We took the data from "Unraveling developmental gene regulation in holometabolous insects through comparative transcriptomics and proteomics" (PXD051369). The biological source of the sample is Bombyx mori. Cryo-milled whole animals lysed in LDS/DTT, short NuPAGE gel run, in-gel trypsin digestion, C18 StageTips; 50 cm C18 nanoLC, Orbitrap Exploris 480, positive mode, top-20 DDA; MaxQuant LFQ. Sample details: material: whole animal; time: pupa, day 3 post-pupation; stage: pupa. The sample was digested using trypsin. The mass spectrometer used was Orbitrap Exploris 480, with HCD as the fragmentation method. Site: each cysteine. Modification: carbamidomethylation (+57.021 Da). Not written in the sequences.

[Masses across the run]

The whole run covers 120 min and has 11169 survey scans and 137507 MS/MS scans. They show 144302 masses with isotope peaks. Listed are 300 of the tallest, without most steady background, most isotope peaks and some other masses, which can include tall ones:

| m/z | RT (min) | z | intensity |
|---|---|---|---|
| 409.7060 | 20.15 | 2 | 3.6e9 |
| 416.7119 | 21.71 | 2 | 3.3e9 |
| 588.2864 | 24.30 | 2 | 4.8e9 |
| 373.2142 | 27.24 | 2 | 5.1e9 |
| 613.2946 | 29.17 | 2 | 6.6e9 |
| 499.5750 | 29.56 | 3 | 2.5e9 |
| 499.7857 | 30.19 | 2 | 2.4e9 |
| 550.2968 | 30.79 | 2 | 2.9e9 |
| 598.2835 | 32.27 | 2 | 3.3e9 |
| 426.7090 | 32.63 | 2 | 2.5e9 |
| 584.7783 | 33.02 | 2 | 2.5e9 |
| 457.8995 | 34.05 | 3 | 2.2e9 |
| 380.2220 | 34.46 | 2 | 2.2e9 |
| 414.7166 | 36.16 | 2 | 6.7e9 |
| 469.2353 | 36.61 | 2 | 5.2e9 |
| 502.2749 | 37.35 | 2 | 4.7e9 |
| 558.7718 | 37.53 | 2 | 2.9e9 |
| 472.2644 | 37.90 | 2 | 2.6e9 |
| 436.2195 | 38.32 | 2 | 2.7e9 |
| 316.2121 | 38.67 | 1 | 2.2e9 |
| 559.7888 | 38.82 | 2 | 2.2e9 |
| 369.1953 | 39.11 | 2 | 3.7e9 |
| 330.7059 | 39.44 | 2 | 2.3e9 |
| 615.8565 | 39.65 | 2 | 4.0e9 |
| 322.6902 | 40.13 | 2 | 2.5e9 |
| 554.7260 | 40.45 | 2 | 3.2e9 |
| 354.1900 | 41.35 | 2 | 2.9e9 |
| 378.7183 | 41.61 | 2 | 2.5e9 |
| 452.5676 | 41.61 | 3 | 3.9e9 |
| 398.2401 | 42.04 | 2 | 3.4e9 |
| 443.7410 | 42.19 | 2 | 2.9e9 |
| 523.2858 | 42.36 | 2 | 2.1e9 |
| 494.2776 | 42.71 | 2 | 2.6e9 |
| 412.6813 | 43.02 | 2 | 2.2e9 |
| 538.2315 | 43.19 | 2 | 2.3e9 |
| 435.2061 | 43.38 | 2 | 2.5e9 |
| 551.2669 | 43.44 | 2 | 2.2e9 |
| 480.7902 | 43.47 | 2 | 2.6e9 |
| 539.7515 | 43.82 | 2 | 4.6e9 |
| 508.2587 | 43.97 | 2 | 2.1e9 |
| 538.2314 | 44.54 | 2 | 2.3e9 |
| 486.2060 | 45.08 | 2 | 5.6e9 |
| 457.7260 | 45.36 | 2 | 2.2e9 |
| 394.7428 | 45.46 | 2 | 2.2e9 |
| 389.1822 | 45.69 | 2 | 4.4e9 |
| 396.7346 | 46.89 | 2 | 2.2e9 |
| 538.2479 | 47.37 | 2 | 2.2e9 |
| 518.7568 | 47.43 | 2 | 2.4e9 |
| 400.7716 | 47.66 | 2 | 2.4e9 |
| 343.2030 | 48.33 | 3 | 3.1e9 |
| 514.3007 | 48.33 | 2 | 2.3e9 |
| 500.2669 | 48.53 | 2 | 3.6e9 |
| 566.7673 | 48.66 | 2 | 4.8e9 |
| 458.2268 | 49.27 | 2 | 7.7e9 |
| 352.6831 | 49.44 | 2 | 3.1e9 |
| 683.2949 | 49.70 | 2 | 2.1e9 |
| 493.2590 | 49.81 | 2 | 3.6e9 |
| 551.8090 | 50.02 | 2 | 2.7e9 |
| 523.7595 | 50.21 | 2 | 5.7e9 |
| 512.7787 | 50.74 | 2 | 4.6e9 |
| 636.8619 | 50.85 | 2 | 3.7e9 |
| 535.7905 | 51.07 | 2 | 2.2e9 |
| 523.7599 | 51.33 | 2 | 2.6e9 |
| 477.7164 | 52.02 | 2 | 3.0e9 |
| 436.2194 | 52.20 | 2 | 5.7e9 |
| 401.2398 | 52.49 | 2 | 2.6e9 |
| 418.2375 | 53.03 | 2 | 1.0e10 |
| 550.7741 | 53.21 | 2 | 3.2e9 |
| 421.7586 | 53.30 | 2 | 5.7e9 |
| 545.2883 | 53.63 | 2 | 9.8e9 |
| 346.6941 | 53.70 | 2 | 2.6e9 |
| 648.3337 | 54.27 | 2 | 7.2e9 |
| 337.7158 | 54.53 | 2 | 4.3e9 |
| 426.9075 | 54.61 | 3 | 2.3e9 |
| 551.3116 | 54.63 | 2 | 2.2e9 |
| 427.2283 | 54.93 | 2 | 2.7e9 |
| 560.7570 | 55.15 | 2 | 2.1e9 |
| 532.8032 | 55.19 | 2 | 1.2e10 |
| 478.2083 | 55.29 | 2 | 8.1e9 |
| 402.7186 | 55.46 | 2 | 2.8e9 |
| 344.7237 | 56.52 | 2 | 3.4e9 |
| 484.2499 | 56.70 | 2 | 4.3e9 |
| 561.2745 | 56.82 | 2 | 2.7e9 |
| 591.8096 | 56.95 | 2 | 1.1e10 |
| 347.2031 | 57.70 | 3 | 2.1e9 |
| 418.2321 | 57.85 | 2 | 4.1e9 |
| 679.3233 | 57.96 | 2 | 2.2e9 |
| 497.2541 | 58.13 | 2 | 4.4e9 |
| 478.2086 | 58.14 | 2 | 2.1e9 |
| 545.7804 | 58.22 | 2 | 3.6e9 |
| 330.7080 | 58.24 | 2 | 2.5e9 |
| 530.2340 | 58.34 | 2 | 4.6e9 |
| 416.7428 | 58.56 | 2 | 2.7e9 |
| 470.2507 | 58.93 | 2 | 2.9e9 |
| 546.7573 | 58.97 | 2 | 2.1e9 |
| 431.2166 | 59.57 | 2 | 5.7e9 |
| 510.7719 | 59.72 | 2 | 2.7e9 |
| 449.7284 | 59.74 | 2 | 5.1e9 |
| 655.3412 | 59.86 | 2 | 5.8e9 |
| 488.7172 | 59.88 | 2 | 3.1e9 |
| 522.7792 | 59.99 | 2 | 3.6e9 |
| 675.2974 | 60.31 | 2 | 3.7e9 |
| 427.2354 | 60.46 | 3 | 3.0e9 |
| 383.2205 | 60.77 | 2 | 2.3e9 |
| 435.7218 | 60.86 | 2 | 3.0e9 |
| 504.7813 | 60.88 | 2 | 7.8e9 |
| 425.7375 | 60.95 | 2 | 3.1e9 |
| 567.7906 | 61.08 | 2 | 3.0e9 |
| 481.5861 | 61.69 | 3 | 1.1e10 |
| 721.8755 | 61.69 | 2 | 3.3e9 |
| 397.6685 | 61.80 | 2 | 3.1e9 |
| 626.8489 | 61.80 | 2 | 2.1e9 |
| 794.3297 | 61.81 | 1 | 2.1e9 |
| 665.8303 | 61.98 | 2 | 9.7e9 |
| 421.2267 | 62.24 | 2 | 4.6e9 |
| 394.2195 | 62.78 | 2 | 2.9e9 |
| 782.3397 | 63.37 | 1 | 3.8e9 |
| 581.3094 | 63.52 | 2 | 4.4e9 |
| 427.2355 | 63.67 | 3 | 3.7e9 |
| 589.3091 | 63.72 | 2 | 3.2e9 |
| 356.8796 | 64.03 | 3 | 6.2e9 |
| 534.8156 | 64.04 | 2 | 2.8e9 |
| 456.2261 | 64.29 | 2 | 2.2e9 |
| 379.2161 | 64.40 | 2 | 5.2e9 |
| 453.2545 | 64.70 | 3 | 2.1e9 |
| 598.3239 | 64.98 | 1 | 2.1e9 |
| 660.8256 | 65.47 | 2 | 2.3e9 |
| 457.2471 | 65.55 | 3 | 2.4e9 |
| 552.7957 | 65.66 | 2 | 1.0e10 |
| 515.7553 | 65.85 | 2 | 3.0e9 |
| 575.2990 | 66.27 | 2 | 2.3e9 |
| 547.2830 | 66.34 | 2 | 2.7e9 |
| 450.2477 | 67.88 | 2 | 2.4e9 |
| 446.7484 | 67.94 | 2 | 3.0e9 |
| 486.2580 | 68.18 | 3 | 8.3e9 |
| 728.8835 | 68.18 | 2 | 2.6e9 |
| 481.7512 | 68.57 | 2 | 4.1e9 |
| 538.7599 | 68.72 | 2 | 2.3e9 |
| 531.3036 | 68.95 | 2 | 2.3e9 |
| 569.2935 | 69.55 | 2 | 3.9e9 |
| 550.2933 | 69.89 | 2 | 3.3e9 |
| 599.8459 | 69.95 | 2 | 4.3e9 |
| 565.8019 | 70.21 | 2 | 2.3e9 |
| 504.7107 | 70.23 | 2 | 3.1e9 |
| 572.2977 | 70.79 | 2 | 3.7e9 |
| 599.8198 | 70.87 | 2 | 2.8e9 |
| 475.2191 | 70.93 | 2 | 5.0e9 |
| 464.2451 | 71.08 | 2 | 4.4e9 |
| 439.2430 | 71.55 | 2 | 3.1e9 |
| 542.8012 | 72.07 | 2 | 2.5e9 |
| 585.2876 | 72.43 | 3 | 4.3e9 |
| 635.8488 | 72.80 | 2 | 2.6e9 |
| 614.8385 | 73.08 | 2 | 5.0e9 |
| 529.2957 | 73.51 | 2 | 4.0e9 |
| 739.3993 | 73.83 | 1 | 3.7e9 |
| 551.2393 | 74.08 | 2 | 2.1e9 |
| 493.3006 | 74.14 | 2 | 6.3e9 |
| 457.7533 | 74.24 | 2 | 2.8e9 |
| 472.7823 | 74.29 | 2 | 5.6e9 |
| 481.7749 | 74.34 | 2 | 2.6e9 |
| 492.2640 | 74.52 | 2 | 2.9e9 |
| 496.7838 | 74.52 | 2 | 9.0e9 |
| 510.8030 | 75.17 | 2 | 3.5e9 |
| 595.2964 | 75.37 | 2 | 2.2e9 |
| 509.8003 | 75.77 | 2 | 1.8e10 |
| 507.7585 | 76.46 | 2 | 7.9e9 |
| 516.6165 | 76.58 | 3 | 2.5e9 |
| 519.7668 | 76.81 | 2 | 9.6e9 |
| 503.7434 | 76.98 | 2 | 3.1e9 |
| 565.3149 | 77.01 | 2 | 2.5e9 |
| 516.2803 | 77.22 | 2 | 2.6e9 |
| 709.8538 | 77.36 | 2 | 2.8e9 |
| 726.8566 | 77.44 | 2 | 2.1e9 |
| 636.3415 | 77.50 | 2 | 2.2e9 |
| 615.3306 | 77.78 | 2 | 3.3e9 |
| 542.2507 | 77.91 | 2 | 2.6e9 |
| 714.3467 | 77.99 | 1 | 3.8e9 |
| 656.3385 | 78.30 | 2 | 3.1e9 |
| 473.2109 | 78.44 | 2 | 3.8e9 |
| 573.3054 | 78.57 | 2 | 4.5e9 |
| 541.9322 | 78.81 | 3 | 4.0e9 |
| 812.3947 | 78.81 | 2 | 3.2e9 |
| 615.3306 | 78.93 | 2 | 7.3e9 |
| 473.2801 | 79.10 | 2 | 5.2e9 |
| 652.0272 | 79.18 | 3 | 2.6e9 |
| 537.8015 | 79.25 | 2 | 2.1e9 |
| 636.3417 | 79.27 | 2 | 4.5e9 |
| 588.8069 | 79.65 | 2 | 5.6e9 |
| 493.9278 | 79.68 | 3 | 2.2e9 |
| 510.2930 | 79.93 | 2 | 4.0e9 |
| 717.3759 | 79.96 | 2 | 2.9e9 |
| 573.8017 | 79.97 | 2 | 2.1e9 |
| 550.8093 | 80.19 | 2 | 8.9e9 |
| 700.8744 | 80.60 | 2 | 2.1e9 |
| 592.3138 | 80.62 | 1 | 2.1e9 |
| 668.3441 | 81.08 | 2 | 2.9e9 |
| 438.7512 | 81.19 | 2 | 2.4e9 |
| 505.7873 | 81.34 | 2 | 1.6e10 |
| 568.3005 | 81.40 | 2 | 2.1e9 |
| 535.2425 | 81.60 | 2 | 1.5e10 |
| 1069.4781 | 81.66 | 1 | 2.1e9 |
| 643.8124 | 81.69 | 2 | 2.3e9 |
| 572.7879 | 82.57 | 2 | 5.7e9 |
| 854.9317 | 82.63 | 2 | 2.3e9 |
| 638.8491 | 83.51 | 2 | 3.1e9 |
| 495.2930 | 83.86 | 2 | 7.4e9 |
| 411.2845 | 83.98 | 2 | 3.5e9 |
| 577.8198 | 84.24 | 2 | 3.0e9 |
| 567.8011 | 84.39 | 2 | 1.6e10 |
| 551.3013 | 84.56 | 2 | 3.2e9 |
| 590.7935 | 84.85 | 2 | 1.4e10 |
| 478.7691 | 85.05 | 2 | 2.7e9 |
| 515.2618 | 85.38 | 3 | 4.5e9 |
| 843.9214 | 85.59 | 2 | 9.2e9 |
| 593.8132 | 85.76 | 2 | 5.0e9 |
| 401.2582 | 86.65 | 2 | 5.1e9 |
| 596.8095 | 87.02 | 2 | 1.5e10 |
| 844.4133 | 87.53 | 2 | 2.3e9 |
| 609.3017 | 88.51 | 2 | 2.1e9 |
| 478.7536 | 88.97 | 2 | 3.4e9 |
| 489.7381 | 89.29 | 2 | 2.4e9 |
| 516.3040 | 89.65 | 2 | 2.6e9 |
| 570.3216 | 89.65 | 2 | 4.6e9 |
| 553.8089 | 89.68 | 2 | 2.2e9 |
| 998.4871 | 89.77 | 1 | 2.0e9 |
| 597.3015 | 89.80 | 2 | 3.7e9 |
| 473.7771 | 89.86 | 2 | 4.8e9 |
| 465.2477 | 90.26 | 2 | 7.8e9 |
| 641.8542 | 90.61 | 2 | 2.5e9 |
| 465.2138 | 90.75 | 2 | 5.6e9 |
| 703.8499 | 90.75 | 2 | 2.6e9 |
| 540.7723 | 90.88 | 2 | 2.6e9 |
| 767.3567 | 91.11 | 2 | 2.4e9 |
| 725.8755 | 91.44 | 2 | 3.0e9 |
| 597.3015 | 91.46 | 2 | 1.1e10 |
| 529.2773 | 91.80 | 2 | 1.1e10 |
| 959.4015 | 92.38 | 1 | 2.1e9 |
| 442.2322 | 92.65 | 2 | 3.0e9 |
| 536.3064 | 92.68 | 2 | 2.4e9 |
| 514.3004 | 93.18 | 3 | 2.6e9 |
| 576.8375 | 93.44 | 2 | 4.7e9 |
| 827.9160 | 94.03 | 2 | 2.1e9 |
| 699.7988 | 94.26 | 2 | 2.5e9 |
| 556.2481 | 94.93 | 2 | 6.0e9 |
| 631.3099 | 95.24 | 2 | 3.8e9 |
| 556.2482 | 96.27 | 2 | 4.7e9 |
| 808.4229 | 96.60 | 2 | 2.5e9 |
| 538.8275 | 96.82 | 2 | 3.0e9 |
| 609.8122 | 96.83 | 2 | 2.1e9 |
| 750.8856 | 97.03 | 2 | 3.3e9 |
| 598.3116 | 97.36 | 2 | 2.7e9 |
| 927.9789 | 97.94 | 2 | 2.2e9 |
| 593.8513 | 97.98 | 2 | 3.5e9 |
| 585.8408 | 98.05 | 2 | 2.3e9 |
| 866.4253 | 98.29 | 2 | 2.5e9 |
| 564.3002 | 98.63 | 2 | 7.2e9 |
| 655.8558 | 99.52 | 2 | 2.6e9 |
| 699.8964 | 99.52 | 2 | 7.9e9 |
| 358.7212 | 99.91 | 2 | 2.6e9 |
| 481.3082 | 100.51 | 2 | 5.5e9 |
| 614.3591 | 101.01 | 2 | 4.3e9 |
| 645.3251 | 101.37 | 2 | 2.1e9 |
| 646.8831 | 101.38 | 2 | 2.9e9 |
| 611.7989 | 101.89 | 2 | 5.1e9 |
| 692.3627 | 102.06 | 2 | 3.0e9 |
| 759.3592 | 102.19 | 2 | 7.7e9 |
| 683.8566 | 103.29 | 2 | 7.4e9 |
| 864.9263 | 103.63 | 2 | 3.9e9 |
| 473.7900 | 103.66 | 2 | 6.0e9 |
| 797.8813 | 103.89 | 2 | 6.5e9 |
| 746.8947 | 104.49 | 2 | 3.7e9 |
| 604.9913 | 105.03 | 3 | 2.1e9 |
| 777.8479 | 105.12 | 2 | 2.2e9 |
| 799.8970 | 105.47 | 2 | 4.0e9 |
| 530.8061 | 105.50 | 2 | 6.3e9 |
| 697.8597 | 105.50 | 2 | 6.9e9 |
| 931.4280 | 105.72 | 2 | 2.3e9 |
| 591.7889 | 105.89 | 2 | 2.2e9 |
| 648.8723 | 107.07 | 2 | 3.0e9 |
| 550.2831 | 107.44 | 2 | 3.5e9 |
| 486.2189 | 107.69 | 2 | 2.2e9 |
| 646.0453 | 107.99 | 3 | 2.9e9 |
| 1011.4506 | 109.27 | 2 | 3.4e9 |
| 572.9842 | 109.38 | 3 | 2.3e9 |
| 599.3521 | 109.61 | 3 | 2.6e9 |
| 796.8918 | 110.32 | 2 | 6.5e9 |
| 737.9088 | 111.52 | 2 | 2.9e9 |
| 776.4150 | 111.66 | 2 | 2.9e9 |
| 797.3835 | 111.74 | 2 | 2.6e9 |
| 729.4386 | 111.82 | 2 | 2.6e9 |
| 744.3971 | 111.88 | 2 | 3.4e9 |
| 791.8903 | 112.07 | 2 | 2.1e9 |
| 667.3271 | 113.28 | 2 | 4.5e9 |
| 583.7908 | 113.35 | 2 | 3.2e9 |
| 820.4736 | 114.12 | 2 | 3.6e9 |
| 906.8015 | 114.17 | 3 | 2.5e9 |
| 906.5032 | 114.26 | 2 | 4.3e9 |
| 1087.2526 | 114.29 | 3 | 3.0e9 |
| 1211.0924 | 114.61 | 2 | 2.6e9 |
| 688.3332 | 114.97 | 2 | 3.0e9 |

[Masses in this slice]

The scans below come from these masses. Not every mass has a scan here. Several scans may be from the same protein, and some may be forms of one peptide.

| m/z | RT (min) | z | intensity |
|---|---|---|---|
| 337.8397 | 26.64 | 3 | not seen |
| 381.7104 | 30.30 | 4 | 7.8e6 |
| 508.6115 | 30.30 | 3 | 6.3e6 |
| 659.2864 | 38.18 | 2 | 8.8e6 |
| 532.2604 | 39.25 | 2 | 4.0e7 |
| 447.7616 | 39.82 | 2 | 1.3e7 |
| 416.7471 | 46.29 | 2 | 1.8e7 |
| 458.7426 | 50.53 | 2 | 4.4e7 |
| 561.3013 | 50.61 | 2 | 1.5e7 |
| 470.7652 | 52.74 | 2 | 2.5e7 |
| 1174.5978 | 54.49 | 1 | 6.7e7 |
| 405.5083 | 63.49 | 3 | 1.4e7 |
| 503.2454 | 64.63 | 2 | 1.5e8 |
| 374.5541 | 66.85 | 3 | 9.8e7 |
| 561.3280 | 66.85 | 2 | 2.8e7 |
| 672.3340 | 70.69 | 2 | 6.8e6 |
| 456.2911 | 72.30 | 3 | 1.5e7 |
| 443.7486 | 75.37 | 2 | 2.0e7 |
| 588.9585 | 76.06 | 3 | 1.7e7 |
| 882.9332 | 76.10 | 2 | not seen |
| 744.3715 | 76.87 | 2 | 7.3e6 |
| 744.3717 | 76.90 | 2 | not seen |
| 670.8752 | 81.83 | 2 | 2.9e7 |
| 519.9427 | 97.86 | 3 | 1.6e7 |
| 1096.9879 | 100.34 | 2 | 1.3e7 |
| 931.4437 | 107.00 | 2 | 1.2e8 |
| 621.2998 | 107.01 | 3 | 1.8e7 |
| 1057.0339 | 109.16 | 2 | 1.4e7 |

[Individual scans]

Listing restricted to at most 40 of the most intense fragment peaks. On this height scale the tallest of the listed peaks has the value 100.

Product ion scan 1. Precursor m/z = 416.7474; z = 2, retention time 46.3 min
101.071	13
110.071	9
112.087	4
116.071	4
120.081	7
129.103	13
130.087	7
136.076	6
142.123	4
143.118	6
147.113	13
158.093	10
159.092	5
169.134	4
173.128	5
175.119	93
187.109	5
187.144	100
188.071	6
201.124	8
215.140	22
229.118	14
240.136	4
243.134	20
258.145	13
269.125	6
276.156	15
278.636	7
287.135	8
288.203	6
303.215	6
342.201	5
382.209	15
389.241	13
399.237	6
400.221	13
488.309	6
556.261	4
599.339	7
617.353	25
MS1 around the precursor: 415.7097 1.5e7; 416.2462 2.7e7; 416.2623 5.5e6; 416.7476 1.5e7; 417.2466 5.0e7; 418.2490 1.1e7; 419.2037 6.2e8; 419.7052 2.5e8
ID: TIEVIEK as its M+1 isotope, probability 0.99
Marked peaks:
y1-H2O	129.103
y1-NH3	130.087
y1	147.113
a2	187.144
internal EV-CO	201.124
b2	215.140
internal EV	229.118
internal IE	243.134
y2-H2O	258.145
y2	276.156
internal IEV	342.201
y3	389.241
y4	488.309
y5-H2O	599.339
y5	617.353

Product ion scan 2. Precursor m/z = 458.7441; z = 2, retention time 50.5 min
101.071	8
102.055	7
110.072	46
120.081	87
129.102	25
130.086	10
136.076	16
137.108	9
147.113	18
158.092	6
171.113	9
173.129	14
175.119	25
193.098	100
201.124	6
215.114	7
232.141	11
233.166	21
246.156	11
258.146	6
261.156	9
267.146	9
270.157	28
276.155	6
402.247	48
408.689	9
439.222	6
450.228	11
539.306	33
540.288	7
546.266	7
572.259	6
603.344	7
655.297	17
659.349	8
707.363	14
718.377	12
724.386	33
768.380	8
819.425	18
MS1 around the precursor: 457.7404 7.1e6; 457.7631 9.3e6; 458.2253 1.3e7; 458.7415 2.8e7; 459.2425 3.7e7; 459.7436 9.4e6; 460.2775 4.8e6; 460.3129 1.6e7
ID: PTDEIVSR, probability 0.85 / something unlisted, probability 0.15
Marked peaks:
E immonium	102.055
y1-NH3	158.092
a2	171.113
y1	175.119
parent-NH3(2+)	450.228
y5	603.344
y6	718.377
y7	819.425

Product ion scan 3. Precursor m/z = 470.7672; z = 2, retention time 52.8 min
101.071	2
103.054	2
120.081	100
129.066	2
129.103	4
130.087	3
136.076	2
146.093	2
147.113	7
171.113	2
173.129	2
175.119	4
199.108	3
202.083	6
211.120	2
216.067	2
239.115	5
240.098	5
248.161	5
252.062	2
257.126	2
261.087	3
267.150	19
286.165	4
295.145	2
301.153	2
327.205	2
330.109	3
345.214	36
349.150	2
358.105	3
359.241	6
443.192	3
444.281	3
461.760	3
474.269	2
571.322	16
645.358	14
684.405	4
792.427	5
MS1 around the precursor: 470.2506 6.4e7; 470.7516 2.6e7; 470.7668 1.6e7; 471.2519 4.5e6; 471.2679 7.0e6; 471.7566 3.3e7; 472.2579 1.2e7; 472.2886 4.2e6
ID: QQIPDLAR, probability 0.99
Marked peaks:
a1	101.071
y1	175.119
b2-H2O	239.115
b2-NH3	240.098
b2	257.126
y5(2+)	286.165
y3	359.241
parent-H2O(2+)	461.760
y4	474.269
y5	571.322
y6	684.405
Probable co-eluting peptide: FFSNVPTK, 2+, precursor 470.25. Ions: y1 147.113, y2 248.161, b2 295.145, y3 345.214, y4 444.281, y6 645.358, y7 792.427

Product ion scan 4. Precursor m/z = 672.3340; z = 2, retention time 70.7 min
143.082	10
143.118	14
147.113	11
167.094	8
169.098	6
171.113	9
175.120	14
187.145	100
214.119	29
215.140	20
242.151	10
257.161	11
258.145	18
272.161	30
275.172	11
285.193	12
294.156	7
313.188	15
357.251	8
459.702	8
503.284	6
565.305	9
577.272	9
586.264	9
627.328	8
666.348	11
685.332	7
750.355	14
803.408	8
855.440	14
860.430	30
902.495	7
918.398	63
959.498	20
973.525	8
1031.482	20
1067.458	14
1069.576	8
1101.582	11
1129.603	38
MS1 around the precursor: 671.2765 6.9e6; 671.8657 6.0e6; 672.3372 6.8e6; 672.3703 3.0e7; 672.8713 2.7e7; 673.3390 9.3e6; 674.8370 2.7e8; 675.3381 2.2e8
ID: AAAVLPEDSWER, probability 0.99
Marked peaks:
b2	143.082
y1	175.120
b3	214.119
internal AAV	242.151
a4	285.193
b4	313.188
y7(2+)	459.702
y4	577.272
y7	918.398
y8	1031.482

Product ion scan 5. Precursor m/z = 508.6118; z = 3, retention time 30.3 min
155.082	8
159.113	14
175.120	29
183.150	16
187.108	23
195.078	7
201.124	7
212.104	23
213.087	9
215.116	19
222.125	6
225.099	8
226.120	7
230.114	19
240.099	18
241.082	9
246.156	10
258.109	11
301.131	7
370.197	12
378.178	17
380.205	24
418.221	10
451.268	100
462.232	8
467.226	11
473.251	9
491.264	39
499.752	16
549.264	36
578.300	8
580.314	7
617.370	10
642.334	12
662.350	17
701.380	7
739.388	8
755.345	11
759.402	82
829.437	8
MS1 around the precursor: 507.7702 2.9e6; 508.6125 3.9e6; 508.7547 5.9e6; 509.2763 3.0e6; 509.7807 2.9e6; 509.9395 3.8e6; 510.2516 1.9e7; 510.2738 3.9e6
ID: ISHELQAQNDKIK, probability 0.90
Marked peaks:
b2	201.124
b4	467.226
b5	580.314
y5	617.370
y11(2+)	662.350

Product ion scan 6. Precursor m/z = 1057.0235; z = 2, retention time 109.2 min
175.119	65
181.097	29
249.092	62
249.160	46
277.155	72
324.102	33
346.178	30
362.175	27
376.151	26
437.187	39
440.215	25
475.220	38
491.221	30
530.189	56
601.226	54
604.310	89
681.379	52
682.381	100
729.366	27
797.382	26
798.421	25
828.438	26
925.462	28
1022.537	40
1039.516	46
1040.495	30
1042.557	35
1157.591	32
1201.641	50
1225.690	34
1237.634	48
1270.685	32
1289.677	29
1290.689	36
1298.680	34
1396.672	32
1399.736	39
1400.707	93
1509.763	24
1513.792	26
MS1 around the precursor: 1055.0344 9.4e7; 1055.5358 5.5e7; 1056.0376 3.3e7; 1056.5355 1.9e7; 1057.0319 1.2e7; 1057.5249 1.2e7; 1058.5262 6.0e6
ID: TM(+15.99)LELLN(+0.98)QLDGFSSTADIK, probability 0.85 / TM(+15.99)LELLNQ(+0.98)LDGFSSTADIK, probability 0.05
The fragments leave the site open.
Marked peaks (first sequence):
b2	249.092
b3	362.175
b4	491.221
b5	604.310
y9	925.462
y10	1040.495
y13	1396.672
y14	1509.763

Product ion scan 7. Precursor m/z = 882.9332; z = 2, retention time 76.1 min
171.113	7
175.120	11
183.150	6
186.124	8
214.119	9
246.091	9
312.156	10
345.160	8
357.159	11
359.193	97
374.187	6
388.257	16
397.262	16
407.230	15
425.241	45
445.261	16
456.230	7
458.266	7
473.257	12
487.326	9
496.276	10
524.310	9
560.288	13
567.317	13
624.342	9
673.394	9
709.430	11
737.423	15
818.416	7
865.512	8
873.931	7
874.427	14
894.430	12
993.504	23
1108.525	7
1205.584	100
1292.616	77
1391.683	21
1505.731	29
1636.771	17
ID: KMNVSPDVNFEELSR, probability 0.99
Marked peaks:
y1	175.120
internal NV-CO	186.124
internal NV	214.119
internal MN	246.091
internal PDV	312.156
internal MNV	345.160
b3-NH3	357.159
b3	374.187
a4	445.261
b4-NH3	456.230
b4	473.257
b5	560.288
parent-H2O(2+)	873.931
parent-NH3(2+)	874.427
y7	894.430
y8	993.504
y9	1108.525
y10	1205.584
y11	1292.616
y12	1391.683
y13	1505.731
y14	1636.771

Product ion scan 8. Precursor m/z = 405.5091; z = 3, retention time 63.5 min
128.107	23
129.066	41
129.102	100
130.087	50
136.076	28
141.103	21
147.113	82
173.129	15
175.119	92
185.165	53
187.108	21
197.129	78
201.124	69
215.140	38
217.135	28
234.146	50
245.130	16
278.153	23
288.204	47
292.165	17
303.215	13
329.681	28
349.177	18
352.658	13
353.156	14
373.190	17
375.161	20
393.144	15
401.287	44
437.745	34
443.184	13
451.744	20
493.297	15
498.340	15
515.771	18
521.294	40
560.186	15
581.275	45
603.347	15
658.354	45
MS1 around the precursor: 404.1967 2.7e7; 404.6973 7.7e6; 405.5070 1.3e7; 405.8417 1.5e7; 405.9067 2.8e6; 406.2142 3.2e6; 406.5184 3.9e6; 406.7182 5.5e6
ID: unassigned

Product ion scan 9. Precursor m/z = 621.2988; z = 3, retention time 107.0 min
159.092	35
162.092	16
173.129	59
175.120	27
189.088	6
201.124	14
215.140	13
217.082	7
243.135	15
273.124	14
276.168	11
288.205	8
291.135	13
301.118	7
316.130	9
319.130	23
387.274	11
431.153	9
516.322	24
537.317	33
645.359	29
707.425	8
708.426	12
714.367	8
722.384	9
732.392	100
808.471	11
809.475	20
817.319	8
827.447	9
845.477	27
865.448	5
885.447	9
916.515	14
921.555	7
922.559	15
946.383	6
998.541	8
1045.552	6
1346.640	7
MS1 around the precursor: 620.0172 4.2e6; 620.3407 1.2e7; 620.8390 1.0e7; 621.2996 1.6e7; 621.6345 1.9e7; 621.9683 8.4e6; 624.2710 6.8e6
ID: SIWEDGEEALSEEVLR, probability 0.99
Marked peaks:
W immonium	159.092
a2	173.129
y1	175.120
internal SE-CO	189.088
b2	201.124
internal SE	217.082
y2	288.205
internal WE	316.130
y3	387.274
y4	516.322
y5	645.359
y6	732.392
y7	845.477
y8	916.515
b8	946.383
y9	1045.552
y12	1346.640

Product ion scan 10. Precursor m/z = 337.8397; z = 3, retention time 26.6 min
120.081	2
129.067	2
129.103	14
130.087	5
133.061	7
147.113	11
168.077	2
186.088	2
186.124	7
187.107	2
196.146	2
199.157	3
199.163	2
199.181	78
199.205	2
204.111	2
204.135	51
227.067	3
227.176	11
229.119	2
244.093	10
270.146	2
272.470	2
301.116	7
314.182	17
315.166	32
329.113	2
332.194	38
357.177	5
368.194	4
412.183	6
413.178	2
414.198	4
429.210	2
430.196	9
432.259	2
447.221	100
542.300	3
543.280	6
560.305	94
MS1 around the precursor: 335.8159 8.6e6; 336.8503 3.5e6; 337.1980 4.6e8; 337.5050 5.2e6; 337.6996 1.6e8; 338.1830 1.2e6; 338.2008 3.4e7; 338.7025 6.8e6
ID: unknown

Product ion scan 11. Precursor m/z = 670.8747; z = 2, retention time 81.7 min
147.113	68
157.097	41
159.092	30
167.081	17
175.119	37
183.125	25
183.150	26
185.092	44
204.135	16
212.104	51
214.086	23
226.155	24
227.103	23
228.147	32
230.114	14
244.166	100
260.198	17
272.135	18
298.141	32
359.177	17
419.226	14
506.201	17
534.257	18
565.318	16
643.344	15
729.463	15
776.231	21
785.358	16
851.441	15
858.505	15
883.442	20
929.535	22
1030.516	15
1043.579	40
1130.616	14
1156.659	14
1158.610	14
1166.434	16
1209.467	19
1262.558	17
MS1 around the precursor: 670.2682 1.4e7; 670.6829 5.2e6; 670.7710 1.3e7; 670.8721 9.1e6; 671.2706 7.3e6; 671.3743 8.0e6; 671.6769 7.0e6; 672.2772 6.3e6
ID: SPINAEGVDVVLK, probability 0.99
Marked peaks:
y1	147.113
a2	157.097
b2-H2O	167.081
b2	185.092
y2	260.198
y7	729.463
y8	858.505
y9	929.535
y10	1043.579
y11	1156.659

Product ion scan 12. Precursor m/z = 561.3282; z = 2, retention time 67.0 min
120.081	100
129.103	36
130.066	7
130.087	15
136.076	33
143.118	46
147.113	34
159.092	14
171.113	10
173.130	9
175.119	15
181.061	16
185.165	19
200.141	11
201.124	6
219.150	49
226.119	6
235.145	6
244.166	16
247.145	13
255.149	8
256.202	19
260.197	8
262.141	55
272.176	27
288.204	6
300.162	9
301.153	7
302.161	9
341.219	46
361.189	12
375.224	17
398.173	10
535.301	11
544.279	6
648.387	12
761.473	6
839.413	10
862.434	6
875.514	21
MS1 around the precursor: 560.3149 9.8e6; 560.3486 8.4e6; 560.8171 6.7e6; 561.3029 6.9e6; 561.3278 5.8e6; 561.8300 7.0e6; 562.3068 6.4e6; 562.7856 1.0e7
ID: FVNLGIHPPK, probability 0.99
Marked peaks:
F immonium	120.081
y1-H2O	129.103
y1-NH3	130.087
internal LG-CO	143.118
y1	147.113
internal LG	171.113
a2	219.150
y2	244.166
b2	247.145
y3	341.219
b3	361.189
y6	648.387
y7	761.473
y8	875.514

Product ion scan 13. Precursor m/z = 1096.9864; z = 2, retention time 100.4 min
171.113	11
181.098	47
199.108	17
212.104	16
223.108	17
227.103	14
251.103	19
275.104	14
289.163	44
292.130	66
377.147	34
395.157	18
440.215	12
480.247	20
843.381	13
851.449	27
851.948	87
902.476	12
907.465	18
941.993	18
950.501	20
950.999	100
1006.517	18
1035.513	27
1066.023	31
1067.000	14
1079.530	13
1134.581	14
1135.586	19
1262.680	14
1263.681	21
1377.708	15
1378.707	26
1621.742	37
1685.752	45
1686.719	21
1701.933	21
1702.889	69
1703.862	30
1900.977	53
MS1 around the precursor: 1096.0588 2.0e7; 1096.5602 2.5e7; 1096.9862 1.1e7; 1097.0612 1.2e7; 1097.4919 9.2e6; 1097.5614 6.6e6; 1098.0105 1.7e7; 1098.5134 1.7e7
ID: SYSGIPEAEFVDNVDEFM(+15.99)K, probability 0.60 / something unlisted, probability 0.40
Marked peaks:
a2	223.108
b2	251.103
b4-H2O	377.147
b4	395.157
y14(2+)	843.381
y14-CH4SO	1621.742
y14	1685.752
Probable co-eluting peptide: YQPTPNIDKVFEIEIDGGR, 2+, precursor 1096.06. Ions: y3 289.163, b2 292.130, y9 1035.513, y10 1134.581, y11 1262.680, y12 1377.708

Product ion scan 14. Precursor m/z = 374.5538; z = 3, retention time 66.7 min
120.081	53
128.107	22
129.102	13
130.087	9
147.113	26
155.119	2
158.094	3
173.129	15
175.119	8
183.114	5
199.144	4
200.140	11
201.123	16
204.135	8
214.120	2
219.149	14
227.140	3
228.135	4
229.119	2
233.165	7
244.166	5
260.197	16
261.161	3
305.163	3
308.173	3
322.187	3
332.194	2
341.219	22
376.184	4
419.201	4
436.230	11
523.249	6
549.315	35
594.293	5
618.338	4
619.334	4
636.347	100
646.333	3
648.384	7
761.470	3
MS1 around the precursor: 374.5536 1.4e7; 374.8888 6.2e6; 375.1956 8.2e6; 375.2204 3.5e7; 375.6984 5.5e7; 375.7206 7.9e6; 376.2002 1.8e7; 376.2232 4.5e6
The same neutral mass as scan 12, in a different charge state and at about the same time. Shared peaks include that scan's y1, y2, y3, y6 and y7.
ID: FVNLGIHPPK, probability 0.99
Marked peaks:
F immonium	120.081
y1-H2O	129.102
y1-NH3	130.087
y1	147.113
a2	219.149
y2-NH3	227.140
y2	244.166
internal GIH	308.173
y3	341.219
y6	648.384
y7	761.470

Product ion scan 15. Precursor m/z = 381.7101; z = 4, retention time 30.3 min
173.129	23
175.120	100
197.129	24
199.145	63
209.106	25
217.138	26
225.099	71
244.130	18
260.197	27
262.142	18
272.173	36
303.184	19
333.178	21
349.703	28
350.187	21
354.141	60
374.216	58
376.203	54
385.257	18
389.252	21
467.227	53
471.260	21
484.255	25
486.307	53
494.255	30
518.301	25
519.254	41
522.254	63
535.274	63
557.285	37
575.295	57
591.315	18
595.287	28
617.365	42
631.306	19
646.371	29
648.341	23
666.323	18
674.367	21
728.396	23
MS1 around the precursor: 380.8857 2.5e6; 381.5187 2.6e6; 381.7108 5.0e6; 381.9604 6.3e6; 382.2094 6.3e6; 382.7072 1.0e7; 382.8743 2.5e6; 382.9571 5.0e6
ID: ISHELQAQNDKIK, probability 0.90
Marked peaks:
a2	173.129
y2	260.197
b4	467.227
y5	617.365
y6-NH3	728.396

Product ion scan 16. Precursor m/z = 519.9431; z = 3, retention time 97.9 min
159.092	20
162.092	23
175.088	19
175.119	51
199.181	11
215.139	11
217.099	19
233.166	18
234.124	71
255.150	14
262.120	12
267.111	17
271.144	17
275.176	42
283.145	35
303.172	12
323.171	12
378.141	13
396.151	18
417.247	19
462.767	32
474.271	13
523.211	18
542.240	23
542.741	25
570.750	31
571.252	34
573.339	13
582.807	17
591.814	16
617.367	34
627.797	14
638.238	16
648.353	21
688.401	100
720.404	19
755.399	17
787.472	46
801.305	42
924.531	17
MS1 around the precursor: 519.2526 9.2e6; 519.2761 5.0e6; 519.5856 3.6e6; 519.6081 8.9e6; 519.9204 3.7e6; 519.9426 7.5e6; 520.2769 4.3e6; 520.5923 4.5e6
ID: NFLEEHVASLLER as its M+1 isotope, probability 0.99
Marked peaks:
y1	175.119
a2	234.124
b2	262.120
internal EH	267.111
internal EEH-H2O	378.141
internal EEH	396.151
y3	417.247
y8(2+)	462.767
y10-H2O(2+)	582.807
y10(2+)	591.814
y5	617.367
y11(2+)	648.353
y6	688.401
y7	787.472
y8	924.531

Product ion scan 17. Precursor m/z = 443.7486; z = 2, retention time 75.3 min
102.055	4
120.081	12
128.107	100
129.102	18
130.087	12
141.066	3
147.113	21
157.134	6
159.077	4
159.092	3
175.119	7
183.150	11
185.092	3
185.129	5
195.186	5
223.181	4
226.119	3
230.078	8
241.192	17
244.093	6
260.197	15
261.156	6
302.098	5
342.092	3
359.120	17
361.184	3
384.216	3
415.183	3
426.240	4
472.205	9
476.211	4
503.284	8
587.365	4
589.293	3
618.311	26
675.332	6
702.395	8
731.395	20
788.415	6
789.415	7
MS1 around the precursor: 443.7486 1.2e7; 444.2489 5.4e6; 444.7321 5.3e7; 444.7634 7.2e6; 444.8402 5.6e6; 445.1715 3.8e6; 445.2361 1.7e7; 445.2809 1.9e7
ID: (+42.01)-LLDNEIK, probability 0.90
Marked peaks:
E immonium	102.055
a1	128.107
y1-H2O	129.102
y1-NH3	130.087
y1	147.113
internal DN	230.078
a2	241.192
internal NE	244.093
y2	260.197
internal DNE	359.120
b3	384.216
internal LDNE	472.205
y4	503.284
y5	618.311
y6	731.395

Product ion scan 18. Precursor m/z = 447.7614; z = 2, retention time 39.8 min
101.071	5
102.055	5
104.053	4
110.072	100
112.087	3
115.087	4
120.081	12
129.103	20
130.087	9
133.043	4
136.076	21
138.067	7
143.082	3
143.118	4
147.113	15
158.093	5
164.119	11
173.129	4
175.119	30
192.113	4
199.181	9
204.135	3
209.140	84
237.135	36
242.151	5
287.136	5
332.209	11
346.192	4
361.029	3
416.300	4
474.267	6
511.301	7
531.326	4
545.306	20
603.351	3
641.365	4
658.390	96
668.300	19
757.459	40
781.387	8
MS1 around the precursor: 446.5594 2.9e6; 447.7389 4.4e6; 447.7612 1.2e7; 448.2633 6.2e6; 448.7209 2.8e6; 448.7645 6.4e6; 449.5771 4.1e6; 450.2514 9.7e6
ID: HVLAGLER, probability 0.99
Marked peaks:
E immonium	102.055
H immonium	110.072
R-NH3 immonium	112.087
y1-NH3	158.093
y1	175.119
a2	209.140
b2	237.135
internal LAG	242.151
y2-NH3	287.136
b3-H2O	332.209
y4	474.267
y5	545.306
y6-NH3	641.365
y6	658.390
y7	757.459

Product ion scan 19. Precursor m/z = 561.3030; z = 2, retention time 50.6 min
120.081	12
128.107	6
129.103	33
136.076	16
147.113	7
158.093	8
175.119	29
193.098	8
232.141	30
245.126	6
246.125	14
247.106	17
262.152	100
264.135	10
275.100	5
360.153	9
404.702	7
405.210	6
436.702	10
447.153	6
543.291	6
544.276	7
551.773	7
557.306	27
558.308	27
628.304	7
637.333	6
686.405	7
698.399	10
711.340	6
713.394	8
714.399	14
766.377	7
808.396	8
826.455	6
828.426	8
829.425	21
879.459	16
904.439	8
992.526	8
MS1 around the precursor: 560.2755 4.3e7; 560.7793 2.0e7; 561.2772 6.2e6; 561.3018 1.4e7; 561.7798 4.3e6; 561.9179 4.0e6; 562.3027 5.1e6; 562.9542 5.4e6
ID: (-17.03)-QAIQSTVHVR, probability 0.55 / something unlisted, probability 0.45
Marked peaks:
y1-NH3	158.093
y1	175.119
y7-NH3(2+)	405.210
y6	698.399
y7	826.455

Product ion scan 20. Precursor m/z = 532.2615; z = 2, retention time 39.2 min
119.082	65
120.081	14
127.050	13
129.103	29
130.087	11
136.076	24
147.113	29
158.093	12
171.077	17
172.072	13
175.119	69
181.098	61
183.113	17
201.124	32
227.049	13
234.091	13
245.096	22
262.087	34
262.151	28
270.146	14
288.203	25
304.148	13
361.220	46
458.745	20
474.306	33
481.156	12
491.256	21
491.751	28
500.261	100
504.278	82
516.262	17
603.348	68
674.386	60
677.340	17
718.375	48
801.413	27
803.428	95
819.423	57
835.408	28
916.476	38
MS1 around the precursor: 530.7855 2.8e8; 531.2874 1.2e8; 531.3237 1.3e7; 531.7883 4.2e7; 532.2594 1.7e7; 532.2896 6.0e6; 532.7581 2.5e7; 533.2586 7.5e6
Compared with scan 2, the neutral mass is about 147.03 Da heavier. The peaks in common include that scan's y1, y5, y6 and y7.
ID: M(+15.99)PTDEIVSR, probability 0.99
Marked peaks:
y1-NH3	158.093
y1	175.119
b2-CH4SO	181.098
b2	245.096
y2	262.151
y3	361.220
y8(2+)	458.745
y4	474.306
parent-CH4SO(2+)	500.261
y5	603.348
y6	718.375
y7-H2O	801.413
y7	819.423
y8	916.476

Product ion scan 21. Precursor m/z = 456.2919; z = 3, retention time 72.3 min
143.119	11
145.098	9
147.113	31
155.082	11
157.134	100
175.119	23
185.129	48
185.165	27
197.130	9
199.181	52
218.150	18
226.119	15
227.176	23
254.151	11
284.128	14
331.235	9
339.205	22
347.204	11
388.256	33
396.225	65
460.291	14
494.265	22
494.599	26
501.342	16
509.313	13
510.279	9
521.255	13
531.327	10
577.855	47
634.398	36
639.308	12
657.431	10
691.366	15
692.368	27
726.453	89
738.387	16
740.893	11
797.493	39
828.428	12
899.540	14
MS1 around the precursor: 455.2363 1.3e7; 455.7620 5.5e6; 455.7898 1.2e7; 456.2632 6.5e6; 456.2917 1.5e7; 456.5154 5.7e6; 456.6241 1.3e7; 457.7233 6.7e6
ID: VLVRPLSAALTAR, probability 0.99
Marked peaks:
y1	175.119
a2	185.165
y3	347.204
y4	460.291
y5	531.327
y11(2+)	577.855
y12(2+)	634.398
y9	899.540

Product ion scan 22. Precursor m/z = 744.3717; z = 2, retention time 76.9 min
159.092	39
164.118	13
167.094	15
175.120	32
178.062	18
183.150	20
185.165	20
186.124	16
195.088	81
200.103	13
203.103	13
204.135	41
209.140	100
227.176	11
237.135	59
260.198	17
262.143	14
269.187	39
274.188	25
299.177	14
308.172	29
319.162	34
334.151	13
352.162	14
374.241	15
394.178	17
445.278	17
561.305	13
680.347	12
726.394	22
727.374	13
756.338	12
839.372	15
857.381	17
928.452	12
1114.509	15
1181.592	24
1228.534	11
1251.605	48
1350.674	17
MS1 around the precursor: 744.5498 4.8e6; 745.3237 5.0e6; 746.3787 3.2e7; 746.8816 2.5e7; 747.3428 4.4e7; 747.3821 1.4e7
ID: HVDFQETWANLK, probability 0.99
Marked peaks:
W immonium	159.092
a2	209.140
b2	237.135
y2	260.198
b3-H2O	334.151
b3	352.162
y3	374.241
y4	445.278
b6	756.338
b7-H2O	839.372
b7	857.381
b9	1114.509
b10	1228.534
y10	1251.605
y11	1350.674

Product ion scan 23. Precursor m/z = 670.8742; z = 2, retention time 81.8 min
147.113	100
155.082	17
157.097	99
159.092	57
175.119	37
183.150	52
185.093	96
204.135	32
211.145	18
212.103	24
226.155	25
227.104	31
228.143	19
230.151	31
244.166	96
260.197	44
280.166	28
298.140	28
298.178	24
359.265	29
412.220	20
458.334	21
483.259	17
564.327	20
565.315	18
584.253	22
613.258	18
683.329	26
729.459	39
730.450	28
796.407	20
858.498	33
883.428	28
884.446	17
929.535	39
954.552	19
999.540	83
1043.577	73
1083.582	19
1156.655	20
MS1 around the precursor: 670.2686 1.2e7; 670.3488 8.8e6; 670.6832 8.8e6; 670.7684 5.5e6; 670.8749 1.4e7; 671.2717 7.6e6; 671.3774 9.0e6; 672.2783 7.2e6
The same precursor as scan 11 and at about the same time. Recurring here: that scan's b2, y1, y2, y7, y8, y9, y10 and y11.
ID: SPINAEGVDVVLK, probability 0.99
Marked peaks:
y1	147.113
a2	157.097
internal PI-CO	183.150
b2	185.093
internal PI	211.145
y2	260.197
b3-H2O	280.166
b3	298.178
y3	359.265
b4	412.220
y4	458.334
b5	483.259
y7	729.459
y8	858.498
b9	883.428
y9	929.535
y10	1043.577
y11	1156.655

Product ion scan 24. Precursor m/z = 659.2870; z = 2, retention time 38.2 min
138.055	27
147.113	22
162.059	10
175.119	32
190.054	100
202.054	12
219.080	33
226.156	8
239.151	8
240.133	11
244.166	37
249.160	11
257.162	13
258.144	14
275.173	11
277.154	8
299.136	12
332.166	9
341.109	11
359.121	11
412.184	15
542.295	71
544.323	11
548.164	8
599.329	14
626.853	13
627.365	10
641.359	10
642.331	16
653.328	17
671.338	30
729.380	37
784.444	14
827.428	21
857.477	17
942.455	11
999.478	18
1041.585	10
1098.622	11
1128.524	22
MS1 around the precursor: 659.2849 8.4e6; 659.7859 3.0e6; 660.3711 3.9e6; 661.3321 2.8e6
ID: (+42.01)-M(+15.99)EGDGVEPSNPK, probability 0.99
Marked peaks:
y1	147.113
a1	162.059
b1	190.054
y2-H2O	226.156
y2	244.166
internal PSN	299.136
internal EGDG	359.121
y5	542.295
b5	548.164
y6-H2O	653.328
y6	671.338
y8	827.428
y9	942.455
y10	999.478
y11	1128.524
Probable co-eluting peptide: AM(+15.99)LQKPDLEQK, 2+, precursor 658.85. Ions: b2 219.080, y2 275.173, b3 332.166, y6 729.380, y7 857.477, y9 1098.622

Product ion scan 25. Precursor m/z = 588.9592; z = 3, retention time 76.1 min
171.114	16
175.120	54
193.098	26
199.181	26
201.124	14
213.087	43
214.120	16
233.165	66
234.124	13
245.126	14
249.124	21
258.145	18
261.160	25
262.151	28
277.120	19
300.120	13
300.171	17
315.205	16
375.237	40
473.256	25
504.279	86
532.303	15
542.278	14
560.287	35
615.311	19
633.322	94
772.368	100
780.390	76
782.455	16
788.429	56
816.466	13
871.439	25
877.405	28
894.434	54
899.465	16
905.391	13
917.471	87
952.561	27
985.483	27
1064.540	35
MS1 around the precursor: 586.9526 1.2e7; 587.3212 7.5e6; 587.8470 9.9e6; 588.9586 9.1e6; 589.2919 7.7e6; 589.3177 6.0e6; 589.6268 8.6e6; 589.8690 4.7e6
Same neutral mass as scan 7, in a different charge state and at about the same time. Recurring here: scan 7's b4, b5, y1 and y7.
ID: KMNVSPDVNFEELSR, probability 0.99
Marked peaks:
y1	175.120
internal LS	201.124
internal PD	213.087
internal NV	214.120
y2-NH3	245.126
internal FE-CO	249.124
y2	262.151
internal FE	277.120
internal SPD	300.120
y3	375.237
b4	473.256
y4	504.279
b5-H2O	542.278
b5	560.287
y5-H2O	615.311
y5	633.322
b7	772.368
y6	780.390
b8	871.439
y7-NH3	877.405
y7	894.434
b9	985.483

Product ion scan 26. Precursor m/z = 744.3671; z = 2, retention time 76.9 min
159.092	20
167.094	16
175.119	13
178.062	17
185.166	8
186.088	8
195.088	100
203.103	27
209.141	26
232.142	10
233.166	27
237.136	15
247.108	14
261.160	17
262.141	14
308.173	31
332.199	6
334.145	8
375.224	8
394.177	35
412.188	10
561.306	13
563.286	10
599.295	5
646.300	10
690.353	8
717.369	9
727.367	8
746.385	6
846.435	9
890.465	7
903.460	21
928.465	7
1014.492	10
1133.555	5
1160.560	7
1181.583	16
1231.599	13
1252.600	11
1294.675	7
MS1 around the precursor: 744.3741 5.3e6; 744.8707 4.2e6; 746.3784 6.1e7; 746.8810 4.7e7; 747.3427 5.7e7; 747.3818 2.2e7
ID: HVDFQETWANLK, probability 0.60 / DCRKFYICIGR, probability 0.15 / something unlisted, probability 0.25
The evidence is split between these peptides.
Marked peaks (first sequence):
W immonium	159.092
a2	209.141
b2	237.136
b3-H2O	334.145

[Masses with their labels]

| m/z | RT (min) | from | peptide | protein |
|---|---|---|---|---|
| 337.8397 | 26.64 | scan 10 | not assigned | - |
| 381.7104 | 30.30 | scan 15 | ISHELQAQNDKIK | AAA+ ATPase domain-containing protein (A0A8R2AK78) |
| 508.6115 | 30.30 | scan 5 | ISHELQAQNDKIK | AAA+ ATPase domain-containing protein (A0A8R2AK78) |
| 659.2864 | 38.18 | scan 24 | (+42.01)-M(+15.99)EGDGVEPSNPK | Prefoldin subunit 3 (Q1HPR2) |
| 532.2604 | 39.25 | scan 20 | M(+15.99)PTDEIVSR | AAA+ ATPase domain-containing protein (A0A8R2AK78) |
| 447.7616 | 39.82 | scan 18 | HVLAGLER | Cullin family profile domain-containing protein (A0A8R2DKM3) |
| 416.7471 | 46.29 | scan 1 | TIEVIEK as its M+1 isotope | Prefoldin subunit 3 (Q1HPR2) |
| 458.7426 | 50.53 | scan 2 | PTDEIVSR | AAA+ ATPase domain-containing protein (A0A8R2AK78) |
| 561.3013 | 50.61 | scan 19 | (-17.03)-QAIQSTVHVR (uncertain) | Cullin family profile domain-containing protein (A0A8R2DKM3), if the peptide is right |
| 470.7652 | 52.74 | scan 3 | QQIPDLAR | Prefoldin subunit 3 (Q1HPR2) |
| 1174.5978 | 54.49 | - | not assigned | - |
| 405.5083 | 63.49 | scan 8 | not assigned | - |
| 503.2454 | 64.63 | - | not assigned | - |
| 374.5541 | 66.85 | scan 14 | FVNLGIHPPK | AAA+ ATPase domain-containing protein (A0A8R2AK78) |
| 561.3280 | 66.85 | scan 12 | FVNLGIHPPK | AAA+ ATPase domain-containing protein (A0A8R2AK78) |
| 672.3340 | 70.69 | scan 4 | AAAVLPEDSWER | Cullin family profile domain-containing protein (A0A8R2DKM3) |
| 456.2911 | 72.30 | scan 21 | VLVRPLSAALTAR | Cullin family profile domain-containing protein (A0A8R2DKM3) |
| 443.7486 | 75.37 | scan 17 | (+42.01)-LLDNEIK | AAA+ ATPase domain-containing protein (A0A8R2AK78) |
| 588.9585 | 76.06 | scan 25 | KMNVSPDVNFEELSR | AAA+ ATPase domain-containing protein (A0A8R2AK78) |
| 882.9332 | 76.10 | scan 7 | KMNVSPDVNFEELSR | AAA+ ATPase domain-containing protein (A0A8R2AK78) |
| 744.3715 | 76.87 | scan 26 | HVDFQETWANLK (uncertain) | Cullin family profile domain-containing protein (A0A8R2DKM3), if the peptide is right |
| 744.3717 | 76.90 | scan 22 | HVDFQETWANLK | Cullin family profile domain-containing protein (A0A8R2DKM3) |
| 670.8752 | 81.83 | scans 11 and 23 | SPINAEGVDVVLK | Prefoldin subunit 3 (Q1HPR2) |
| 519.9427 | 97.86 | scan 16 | NFLEEHVASLLER as its M+1 isotope | Cullin family profile domain-containing protein (A0A8R2DKM3) |
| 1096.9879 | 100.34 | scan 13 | SYSGIPEAEFVDNVDEFM(+15.99)K (uncertain) | Prefoldin subunit 3 (Q1HPR2), if the peptide is right |
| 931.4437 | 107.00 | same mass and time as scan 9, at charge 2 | SIWEDGEEALSEEVLR | AAA+ ATPase domain-containing protein (A0A8R2AK78) |
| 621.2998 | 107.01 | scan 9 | SIWEDGEEALSEEVLR | AAA+ ATPase domain-containing protein (A0A8R2AK78) |
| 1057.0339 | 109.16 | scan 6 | TM(+15.99)LELLN(+0.98)QLDGFSSTADIK (site uncertain) | AAA+ ATPase domain-containing protein (A0A8R2AK78) |

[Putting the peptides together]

- Scans 1, 3, 11, 23 and 24: 4 peptides of Prefoldin subunit 3 (732997, Q1HPR2). These scans cover residues 1-12, 32-44 and 69-83 of its 187 residues. Scan 13 may belong here too.
- Scans 2, 5, 6, 7, 9, 12, 14, 15, 17, 20 and 25: 8 peptides of AAA+ ATPase domain-containing protein (A0A8R2AK78). These scans cover residues 40-64, 67-73, 82-94, 232-241, 329-347 and 392-406 of its 459 residues.
- Scans 4, 16, 18, 21 and 22: 5 peptides of Cullin family profile domain-containing protein (A0A8R2DKM3). These scans cover residues 8-19, 64-76, 163-175, 253-260 and 626-637 of its 764 residues. Scans 19 and 26 may belong here too.